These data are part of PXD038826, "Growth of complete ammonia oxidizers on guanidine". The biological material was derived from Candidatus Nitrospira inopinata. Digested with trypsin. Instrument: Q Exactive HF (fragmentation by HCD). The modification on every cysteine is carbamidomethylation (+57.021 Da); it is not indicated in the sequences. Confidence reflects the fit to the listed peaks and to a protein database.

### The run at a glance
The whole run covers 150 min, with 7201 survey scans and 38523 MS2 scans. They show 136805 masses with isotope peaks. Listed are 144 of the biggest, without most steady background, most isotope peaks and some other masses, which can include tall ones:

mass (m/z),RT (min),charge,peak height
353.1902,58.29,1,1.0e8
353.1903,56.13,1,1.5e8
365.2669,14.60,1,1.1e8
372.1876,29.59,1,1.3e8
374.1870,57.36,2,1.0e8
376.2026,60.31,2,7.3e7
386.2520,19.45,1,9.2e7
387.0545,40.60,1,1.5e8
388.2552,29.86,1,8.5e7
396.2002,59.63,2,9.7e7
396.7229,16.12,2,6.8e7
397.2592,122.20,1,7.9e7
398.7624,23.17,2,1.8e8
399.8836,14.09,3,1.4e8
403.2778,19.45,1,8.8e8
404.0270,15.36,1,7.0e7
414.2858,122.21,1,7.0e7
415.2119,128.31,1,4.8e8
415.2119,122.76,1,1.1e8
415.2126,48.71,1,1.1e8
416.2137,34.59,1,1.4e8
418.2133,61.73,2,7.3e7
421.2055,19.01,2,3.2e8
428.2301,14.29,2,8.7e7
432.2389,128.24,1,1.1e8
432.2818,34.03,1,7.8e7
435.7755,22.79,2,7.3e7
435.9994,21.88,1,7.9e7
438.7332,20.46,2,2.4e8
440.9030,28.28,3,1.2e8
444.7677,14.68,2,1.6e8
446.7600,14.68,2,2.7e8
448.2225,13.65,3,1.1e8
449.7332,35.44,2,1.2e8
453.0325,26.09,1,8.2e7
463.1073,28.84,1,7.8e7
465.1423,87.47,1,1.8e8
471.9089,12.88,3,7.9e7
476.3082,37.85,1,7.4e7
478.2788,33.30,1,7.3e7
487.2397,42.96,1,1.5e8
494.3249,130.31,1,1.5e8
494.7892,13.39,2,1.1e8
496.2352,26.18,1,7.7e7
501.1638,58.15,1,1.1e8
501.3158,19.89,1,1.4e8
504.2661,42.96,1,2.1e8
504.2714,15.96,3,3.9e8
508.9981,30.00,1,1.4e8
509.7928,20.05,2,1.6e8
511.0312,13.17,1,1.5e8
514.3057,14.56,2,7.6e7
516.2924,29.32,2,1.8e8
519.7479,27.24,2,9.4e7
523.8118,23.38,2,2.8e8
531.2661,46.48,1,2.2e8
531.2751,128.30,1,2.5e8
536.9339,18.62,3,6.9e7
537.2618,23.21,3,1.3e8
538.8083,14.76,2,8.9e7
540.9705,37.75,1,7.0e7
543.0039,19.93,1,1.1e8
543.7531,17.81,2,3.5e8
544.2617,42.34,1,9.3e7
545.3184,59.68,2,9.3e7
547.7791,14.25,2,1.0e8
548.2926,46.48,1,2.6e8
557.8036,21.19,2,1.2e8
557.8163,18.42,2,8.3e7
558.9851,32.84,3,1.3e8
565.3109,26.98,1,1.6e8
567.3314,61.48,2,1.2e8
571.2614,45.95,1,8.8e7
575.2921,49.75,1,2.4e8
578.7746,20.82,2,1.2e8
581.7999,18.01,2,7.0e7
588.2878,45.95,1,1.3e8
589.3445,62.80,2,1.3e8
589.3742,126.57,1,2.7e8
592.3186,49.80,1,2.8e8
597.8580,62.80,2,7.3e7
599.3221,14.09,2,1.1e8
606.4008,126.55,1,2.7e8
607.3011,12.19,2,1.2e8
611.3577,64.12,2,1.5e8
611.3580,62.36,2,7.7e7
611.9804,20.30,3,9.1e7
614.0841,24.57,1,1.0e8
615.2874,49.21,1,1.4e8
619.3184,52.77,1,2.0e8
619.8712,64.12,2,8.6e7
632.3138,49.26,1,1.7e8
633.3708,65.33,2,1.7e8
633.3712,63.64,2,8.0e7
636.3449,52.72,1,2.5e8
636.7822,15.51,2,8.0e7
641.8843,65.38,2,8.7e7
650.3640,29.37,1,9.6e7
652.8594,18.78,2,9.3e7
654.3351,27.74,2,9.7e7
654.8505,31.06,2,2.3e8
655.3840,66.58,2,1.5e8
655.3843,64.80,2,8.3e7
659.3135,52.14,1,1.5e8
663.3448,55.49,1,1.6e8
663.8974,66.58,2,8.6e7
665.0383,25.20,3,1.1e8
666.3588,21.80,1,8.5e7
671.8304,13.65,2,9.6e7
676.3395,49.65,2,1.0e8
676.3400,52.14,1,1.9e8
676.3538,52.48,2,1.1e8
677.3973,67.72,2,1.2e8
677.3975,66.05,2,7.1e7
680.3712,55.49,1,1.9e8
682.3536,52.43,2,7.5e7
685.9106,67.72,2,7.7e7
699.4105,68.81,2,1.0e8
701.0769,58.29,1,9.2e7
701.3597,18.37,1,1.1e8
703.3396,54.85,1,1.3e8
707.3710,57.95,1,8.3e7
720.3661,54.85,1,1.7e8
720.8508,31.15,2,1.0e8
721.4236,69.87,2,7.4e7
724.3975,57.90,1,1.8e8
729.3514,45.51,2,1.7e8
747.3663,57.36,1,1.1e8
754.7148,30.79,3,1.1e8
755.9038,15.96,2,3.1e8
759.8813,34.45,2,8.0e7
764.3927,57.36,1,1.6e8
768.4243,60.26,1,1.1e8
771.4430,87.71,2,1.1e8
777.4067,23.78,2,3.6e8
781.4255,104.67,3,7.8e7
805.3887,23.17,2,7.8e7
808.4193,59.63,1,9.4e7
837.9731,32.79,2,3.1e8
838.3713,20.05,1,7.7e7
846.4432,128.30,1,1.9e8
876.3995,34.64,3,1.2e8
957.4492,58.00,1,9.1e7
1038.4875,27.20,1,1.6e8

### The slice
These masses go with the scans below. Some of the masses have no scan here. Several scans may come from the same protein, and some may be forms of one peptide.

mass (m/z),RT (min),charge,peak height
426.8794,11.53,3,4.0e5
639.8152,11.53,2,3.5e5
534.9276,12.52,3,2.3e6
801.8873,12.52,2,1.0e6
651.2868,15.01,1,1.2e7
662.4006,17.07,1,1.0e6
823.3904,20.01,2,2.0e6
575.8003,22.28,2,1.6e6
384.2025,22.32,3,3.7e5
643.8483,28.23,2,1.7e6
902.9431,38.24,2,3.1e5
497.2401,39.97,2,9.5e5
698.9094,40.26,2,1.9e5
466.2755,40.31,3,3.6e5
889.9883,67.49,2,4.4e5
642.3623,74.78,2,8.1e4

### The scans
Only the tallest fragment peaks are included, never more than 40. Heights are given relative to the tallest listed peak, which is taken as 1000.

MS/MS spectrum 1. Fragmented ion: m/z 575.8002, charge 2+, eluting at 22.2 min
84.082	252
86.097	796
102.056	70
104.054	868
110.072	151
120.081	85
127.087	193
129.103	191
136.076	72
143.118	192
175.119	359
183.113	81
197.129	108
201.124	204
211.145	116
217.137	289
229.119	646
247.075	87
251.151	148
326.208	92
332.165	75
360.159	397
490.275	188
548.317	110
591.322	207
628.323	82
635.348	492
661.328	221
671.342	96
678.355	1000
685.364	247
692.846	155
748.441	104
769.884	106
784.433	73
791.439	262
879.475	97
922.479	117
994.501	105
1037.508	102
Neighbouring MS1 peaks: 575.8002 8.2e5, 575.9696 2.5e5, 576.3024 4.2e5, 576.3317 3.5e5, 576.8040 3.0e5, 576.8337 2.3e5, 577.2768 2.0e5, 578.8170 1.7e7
Assigned peaks: 175.119: y1+ +R | 490.275: y4+ +GSK[Carbamyl] | 591.322: y5+ +T | 678.355: y6+ +S | 791.439: y7+ +I | 922.479: y8+ +M | 1037.508: y9+ +D | 229.119: b2+ +ID | 360.159: b3+ +M | 661.328: b6+ +IST | 201.124: a2+ | 332.165: a3+ | 247.075: internal DM | 86.097: imm. L/I | 104.054: imm. M
Rank 1: IDMISTGSK[Carbamyl]R
Probability correct: 0.90
From: Adenylosuccinate synthetase (purA, A0A0S4KRV6, Candidatus Nitrospira)

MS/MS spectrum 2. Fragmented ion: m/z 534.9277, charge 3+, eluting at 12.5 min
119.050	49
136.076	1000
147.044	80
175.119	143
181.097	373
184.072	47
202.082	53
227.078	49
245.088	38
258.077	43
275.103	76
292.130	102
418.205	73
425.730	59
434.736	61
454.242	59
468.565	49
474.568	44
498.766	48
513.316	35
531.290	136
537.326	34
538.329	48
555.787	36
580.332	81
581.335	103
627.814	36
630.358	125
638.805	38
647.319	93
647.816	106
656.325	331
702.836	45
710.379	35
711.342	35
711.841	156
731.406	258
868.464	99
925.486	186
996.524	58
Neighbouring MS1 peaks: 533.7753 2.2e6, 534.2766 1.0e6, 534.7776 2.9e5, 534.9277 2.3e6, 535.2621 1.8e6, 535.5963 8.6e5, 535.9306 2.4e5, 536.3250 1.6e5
Assigned peaks: 175.119: y1+ +R | 418.205: y3+ +NE | 531.290: y4+ +I | 630.358: y5+ +V | 731.406: y6+ +T | 868.464: y7+ +H | 434.736: y7++ | 925.486: y8+ +G | 996.524: y9+ +A | 498.766: y9++ | 555.787: y10++ +N | 627.814: y12++ +GS | 656.325: y13++ +G | 292.130: b2+ +YQ | 425.730: y7-H2O++ | 454.242: y8-H2O++ | 647.319: y13-H2O++ | 647.816: y13-NH3++ | 711.342: y14-H2O++ | 711.841: y14-NH3++ | 275.103: b2-NH3+ | 184.072: internal SN-H2O | 202.082: internal SN | 136.076: imm. Y
Rank 1: YQGGSNAGHTVINER
Probability correct: 0.99
From: Adenylosuccinate synthetase (purA, A0A0S4KRV6, Candidatus Nitrospira)

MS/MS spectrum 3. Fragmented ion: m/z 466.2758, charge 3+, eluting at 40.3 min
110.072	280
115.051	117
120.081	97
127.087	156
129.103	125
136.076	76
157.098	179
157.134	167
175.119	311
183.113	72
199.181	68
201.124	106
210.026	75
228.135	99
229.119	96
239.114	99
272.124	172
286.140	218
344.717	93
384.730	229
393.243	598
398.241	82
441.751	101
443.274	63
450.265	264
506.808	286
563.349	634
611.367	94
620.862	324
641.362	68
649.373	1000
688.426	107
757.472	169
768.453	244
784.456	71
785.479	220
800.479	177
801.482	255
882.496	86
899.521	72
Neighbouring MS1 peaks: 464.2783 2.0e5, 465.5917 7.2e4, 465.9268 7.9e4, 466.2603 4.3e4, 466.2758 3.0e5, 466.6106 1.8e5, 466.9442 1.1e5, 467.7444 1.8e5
Assigned peaks: 175.119: y1+ +R | 688.426: y5+ | 344.717: y5++ | 785.479: y6+ +P | 393.243: y6++ | 899.521: y7+ +N | 450.265: y7++ | 506.808: y8++ +L | 563.349: y9++ +L | 620.862: y10++ +D | 649.373: y11++ +G | 157.098: b2+ +VG | 272.124: b3+ +D | 768.453: y6-NH3+ | 384.730: y6-NH3++ | 882.496: y7-NH3+ | 441.751: y7-NH3++ | 129.103: a2+ | 201.124: internal DL-CO | 228.135: internal LN | 229.119: internal DL | 286.140: internal GDL | 611.367: internal PPLFR | 120.081: imm. F
Rank 1: VGDLLNPPLFRR
Probability correct: 0.99
From: Adenylosuccinate synthetase (purA, A0A0S4KRV6, Candidatus Nitrospira)

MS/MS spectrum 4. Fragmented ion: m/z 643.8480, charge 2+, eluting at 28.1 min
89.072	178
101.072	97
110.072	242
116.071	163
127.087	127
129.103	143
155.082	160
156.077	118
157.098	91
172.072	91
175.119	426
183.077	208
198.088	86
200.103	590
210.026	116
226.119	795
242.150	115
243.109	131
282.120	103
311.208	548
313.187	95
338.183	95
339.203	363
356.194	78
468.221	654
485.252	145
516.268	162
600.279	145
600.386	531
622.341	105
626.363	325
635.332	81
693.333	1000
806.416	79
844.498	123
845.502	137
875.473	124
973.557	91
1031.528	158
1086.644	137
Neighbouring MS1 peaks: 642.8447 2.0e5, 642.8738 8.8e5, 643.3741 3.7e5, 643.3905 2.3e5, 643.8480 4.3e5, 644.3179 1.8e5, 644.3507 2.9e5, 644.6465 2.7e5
Assigned peaks: 156.077: y1+ +H | 243.109: y2+ +S | 468.221: y5+ +PAG | 693.333: y7+ +PQ | 806.416: y8+ +I | 1031.528: y11+ +PGA | 516.268: y11++ | 157.098: b2+ +VG | 282.120: y3-H2O+ | 129.103: a2+ | 635.332: parent-NH3++ | 226.119: internal PGA | 242.150: internal GAI | 339.203: internal IPQ | 101.072: imm. Q | 110.072: imm. H
Rank 1: VGVPGAIPQPAGSH
Probability correct: 0.95
From: Cytochrome ubiquinol oxidase subunit I (NITINOP_3338, A0A0S4L0B6, Candidatus Nitrospira)

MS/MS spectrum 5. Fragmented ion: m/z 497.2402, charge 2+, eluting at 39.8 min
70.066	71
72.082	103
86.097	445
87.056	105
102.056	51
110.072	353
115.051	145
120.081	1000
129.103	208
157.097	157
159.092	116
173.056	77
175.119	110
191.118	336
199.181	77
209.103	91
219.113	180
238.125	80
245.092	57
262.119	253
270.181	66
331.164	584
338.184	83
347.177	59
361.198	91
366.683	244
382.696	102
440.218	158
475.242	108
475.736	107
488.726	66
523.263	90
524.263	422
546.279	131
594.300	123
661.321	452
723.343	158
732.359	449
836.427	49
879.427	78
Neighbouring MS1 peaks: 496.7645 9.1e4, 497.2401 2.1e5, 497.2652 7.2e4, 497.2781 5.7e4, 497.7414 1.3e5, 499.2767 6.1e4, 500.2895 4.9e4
Assigned peaks: 361.198: y2+ +RW | 524.263: y3+ +Y | 661.321: y4+ +H | 331.164: y4++ | 732.359: y5+ +A | 366.683: y5++ | 879.427: y6+ +F | 440.218: y6++ | 115.051: b1+ +[Carbamyl]-A | 262.119: b2+ +F | 87.056: a1+ | 488.726: parent-NH3++ | 191.118: internal FA-CO | 209.103: internal AH | 219.113: internal FA | 110.072: imm. H | 120.081: imm. F | 159.092: imm. W
Rank 1: [Carbamyl]-AFAHYRW
Probability correct: 0.85
Also possible: anything else (prob. 0.15)
From: Small ribosomal subunit protein uS7 (rpsG, A0A0S4KQJ0, Candidatus Nitrospira)

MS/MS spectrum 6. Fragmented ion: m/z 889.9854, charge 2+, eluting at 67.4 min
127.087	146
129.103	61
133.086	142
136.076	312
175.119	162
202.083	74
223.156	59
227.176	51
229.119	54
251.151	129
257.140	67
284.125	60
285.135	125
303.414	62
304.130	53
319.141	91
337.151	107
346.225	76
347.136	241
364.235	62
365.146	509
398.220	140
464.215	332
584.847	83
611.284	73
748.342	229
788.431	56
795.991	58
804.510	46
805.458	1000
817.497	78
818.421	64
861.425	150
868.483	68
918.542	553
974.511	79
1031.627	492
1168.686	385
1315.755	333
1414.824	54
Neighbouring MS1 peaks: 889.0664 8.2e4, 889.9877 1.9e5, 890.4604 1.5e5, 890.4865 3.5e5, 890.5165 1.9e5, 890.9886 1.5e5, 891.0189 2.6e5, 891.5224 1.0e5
Assigned peaks: 175.119: y1+ +R | 805.458: y7+ | 918.542: y8+ +I | 1031.627: y9+ +L | 1168.686: y10+ +H | 584.847: y10++ | 1315.755: y11+ +F | 1414.824: y12+ +V | 202.083: b2+ +[Carbamyl]-GT | 365.146: b3+ +Y | 464.215: b4+ +V | 611.284: b5+ +F | 748.342: b6+ +H | 861.425: b7+ +L | 974.511: b8+ +I | 788.431: y7-NH3+ | 347.136: b3-H2O+ | 337.151: a3+ | 223.156: internal HL-CO | 227.176: internal LI | 251.151: internal HL | 257.140: internal FH-CO | 285.135: internal FH | 364.235: internal HLI | 398.220: internal FHL | 136.076: imm. Y
Rank 1: [Carbamyl]-GTYVFHLIPSGILYR
Probability correct: 0.85
Also possible: anything else (prob. 0.15)
From: Adenylosuccinate synthetase (purA, A0A0S4KRV6, Candidatus Nitrospira)

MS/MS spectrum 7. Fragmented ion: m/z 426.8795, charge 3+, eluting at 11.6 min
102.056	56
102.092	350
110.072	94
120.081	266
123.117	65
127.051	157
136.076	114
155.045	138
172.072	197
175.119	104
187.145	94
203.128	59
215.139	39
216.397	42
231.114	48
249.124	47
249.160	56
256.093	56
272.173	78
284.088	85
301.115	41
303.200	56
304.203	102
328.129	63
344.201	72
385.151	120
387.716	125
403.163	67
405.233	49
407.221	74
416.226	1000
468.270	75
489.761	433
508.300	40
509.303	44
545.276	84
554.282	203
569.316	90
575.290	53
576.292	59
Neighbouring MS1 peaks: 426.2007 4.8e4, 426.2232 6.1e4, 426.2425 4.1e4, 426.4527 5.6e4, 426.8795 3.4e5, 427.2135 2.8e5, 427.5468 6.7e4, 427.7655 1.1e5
Assigned peaks: 175.119: y1+ +R | 272.173: y2+ +P | 344.201: y6++ | 387.716: y7++ +S | 416.226: y8++ +G | 489.761: y9++ +F | 554.282: y10++ +E | 172.072: b2+ +GN | 301.115: b3+ +E | 468.270: y4-NH3+ | 569.316: y5-NH3+ | 407.221: y8-H2O++ | 545.276: y10-H2O++ | 155.045: b2-NH3+ | 284.088: b3-NH3+ | 102.056: imm. E | 120.081: imm. F
Rank 1: GNEFGSTTGRPR
Probability correct: 0.99
From: Adenylosuccinate synthetase (purA, A0A0S4KRV6, Candidatus Nitrospira)

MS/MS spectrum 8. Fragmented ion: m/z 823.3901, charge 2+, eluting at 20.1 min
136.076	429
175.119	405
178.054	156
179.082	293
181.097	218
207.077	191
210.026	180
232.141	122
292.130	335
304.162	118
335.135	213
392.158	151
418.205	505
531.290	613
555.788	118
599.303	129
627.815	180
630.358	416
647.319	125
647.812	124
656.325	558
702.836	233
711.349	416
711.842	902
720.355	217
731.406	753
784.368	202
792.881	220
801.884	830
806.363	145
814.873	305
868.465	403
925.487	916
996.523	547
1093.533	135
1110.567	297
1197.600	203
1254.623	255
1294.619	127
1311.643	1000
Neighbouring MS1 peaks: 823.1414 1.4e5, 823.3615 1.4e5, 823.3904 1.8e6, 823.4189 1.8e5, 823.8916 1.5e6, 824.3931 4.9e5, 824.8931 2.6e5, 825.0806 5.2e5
Compared with scan 2, the neutral mass is about 43.00 Da heavier. The peaks in common include scan 2's y5+, y6+, y7+, y8+, y9+, y10++, y12++ and y13++. Shifted by that mass: scan 2's b2+ to 335.135.
Assigned peaks: 175.119: y1+ +R | 304.162: y2+ +E | 418.205: y3+ +N | 531.290: y4+ +I | 630.358: y5+ +V | 731.406: y6+ +T | 868.465: y7+ +H | 925.487: y8+ +G | 996.523: y9+ +A | 1110.567: y10+ +N | 555.788: y10++ | 1197.600: y11+ +S | 599.303: y11++ | 1254.623: y12+ +G | 627.815: y12++ | 1311.643: y13+ +G | 656.325: y13++ | 720.355: y14++ +Q | 207.077: b1+ +[Carbamyl]-Y | 335.135: b2+ +Q | 392.158: b3+ +G | 1093.533: y10-NH3+ | 1294.619: y13-NH3+ | 647.319: y13-H2O++ | 647.812: y13-NH3++ | 711.349: y14-H2O++ | 711.842: y14-NH3++ | 179.082: a1+ | 814.873: parent-NH3++ | 136.076: imm. Y
Rank 1: [Carbamyl]-YQGGSNAGHTVINER
Probability correct: 0.90
From: Adenylosuccinate synthetase (purA, A0A0S4KRV6, Candidatus Nitrospira)

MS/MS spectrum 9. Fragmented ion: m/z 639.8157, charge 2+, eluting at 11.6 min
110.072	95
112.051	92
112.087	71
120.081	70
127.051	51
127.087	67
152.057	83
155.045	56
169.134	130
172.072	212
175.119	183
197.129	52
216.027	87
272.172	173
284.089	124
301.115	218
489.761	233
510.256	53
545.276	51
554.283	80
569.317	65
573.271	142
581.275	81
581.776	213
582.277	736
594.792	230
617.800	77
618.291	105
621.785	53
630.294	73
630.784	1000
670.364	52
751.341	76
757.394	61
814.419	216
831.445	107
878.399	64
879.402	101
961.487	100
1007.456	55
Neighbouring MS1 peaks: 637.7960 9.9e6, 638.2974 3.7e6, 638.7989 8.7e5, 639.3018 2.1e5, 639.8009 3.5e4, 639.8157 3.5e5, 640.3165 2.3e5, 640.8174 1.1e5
The same neutral mass as scan 7, in a different charge state and at about the same time. The peaks in common include scan 7's b2+, b3+, y1+, y2+, y9++ and y10++.
Assigned peaks: 175.119: y1+ +R | 272.172: y2+ +P | 831.445: y8+ | 489.761: y9++ +F | 554.283: y10++ +E | 172.072: b2+ +GN | 301.115: b3+ +E | 1007.456: b10+ | 569.317: y5-NH3+ | 670.364: y6-NH3+ | 757.394: y7-NH3+ | 814.419: y8-NH3+ | 961.487: y9-NH3+ | 545.276: y10-H2O++ | 155.045: b2-NH3+ | 284.089: b3-NH3+ | 112.087: imm. R-NH3 | 120.081: imm. F
Rank 1: GNEFGSTTGRPR
Probability correct: 0.90
From: Adenylosuccinate synthetase (purA, A0A0S4KRV6, Candidatus Nitrospira)

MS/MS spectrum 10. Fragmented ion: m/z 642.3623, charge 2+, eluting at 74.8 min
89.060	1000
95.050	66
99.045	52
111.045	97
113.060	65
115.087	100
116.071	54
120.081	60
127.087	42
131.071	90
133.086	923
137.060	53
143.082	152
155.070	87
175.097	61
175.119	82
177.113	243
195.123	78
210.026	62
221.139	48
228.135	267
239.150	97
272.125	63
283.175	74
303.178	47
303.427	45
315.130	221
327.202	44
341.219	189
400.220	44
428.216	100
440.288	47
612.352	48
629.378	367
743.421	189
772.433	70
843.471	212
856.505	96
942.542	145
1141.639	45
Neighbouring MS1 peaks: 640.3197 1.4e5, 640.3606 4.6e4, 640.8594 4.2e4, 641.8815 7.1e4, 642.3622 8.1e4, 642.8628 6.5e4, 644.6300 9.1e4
Assigned peaks: 175.119: y1+ +R | 629.378: y5+ | 743.421: y6+ +N | 856.505: y7+ +L | 1141.639: y10+ +GDL | 143.082: b1+ +[Carbamyl]-V | 315.130: b3+ +GD | 428.216: b4+ +L | 612.352: y5-NH3+ | 115.087: a1+ | 400.220: a4+ | 341.219: internal LLN | 120.081: imm. F
Rank 1: [Carbamyl]-VGDLLNPPLFR
Probability correct: 0.85
Also possible: anything else (prob. 0.15)
From: Adenylosuccinate synthetase (purA, A0A0S4KRV6, Candidatus Nitrospira)

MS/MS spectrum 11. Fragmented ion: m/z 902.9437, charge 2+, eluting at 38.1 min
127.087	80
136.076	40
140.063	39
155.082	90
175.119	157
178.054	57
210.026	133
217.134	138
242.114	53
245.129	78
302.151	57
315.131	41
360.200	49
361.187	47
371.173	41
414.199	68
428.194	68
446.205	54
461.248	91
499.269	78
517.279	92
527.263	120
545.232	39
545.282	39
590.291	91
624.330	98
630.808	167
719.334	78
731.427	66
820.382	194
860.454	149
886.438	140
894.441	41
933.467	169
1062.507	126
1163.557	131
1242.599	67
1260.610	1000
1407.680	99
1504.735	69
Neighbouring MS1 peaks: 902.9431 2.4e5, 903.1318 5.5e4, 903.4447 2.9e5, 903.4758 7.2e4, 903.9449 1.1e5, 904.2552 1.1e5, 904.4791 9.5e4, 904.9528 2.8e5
Assigned peaks: 175.119: y1+ +R | 360.200: y3+ +GQ | 461.248: y4+ +T | 590.291: y5+ +E | 719.334: y6+ +E | 820.382: y7+ +T | 933.467: y8+ +L | 1062.507: y9+ +E | 1163.557: y10+ +T | 1260.610: y11+ +P | 630.808: y11++ | 1407.680: y12+ +F | 1504.735: y13+ +P | 1242.599: y11-H2O+ | 527.263: b6-H2O+ | 127.087: internal GP-CO | 155.082: internal GP | 217.134: internal PF-CO | 242.114: internal SGP | 245.129: internal PF | 302.151: internal GPF
Rank 1: VGSGPFPTELTEETGQR
Probability correct: 0.99
From: Adenylosuccinate synthetase (purA, A0A0S4KRV6, Candidatus Nitrospira)

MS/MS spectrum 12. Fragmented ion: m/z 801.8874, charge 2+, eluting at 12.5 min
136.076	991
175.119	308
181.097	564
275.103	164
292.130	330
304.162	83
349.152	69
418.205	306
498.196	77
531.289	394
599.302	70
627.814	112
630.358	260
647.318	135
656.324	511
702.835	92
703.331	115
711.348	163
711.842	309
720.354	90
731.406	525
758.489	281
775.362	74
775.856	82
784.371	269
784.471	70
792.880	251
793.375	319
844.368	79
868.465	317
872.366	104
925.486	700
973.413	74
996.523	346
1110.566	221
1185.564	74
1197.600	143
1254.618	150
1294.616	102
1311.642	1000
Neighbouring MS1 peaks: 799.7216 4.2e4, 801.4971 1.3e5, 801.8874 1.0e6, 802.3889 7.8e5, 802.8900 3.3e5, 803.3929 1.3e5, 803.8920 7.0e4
The same neutral mass as scan 2, in a different charge state and at about the same time. Shared peaks include scan 2's y4+, y5+, y6+, y7+, y8+, y9+, y12++ and y13++.
Assigned peaks: 175.119: y1+ +R | 304.162: y2+ +E | 418.205: y3+ +N | 531.289: y4+ +I | 630.358: y5+ +V | 731.406: y6+ +T | 868.465: y7+ +H | 925.486: y8+ +G | 996.523: y9+ +A | 1110.566: y10+ +N | 1197.600: y11+ +S | 599.302: y11++ | 1254.618: y12+ +G | 627.814: y12++ | 1311.642: y13+ +G | 656.324: y13++ | 720.354: y14++ +Q | 292.130: b2+ +YQ | 349.152: b3+ +G | 872.366: b9+ | 973.413: b10+ +T | 1185.564: b12+ +VI | 1294.616: y13-NH3+ | 647.318: y13-H2O++ | 711.348: y14-H2O++ | 711.842: y14-NH3++ | 275.103: b2-NH3+ | 844.368: a9+ | 792.880: parent-H2O++ | 793.375: parent-NH3++ | 136.076: imm. Y
Rank 1: YQGGSNAGHTVINER
Probability correct: 0.99
From: Adenylosuccinate synthetase (purA, A0A0S4KRV6, Candidatus Nitrospira)

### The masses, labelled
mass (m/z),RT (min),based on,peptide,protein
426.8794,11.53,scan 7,GNEFGSTTGRPR,purA
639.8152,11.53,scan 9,GNEFGSTTGRPR,purA
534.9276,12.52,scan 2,YQGGSNAGHTVINER,purA
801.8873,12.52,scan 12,YQGGSNAGHTVINER,purA
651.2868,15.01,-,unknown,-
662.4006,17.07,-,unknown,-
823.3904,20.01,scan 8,[Carbamyl]-YQGGSNAGHTVINER,purA
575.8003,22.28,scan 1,IDMISTGSK[Carbamyl]R,purA
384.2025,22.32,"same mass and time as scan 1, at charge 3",IDMISTGSK[Carbamyl]R,purA
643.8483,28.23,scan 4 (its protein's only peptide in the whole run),VGVPGAIPQPAGSH,Cytochrome ubiquinol oxidase subunit I (A0A0S4L0B6) (rests on one peptide)
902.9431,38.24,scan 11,VGSGPFPTELTEETGQR,purA
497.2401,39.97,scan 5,[Carbamyl]-AFAHYRW,rpsG
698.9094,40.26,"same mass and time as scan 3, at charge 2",VGDLLNPPLFRR,purA
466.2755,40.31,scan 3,VGDLLNPPLFRR,purA
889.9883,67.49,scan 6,[Carbamyl]-GTYVFHLIPSGILYR,purA
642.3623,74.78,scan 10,[Carbamyl]-VGDLLNPPLFR,purA

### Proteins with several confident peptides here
- Scans 1, 2, 3, 6, 7, 8, 9, 10, 11 and 12: 7 peptides of Adenylosuccinate synthetase (purA, A0A0S4KRV6, Candidatus Nitrospira). These scans cover residues 33-62, 148-159, 273-289, 294-305 and 409-418 of its 437 residues.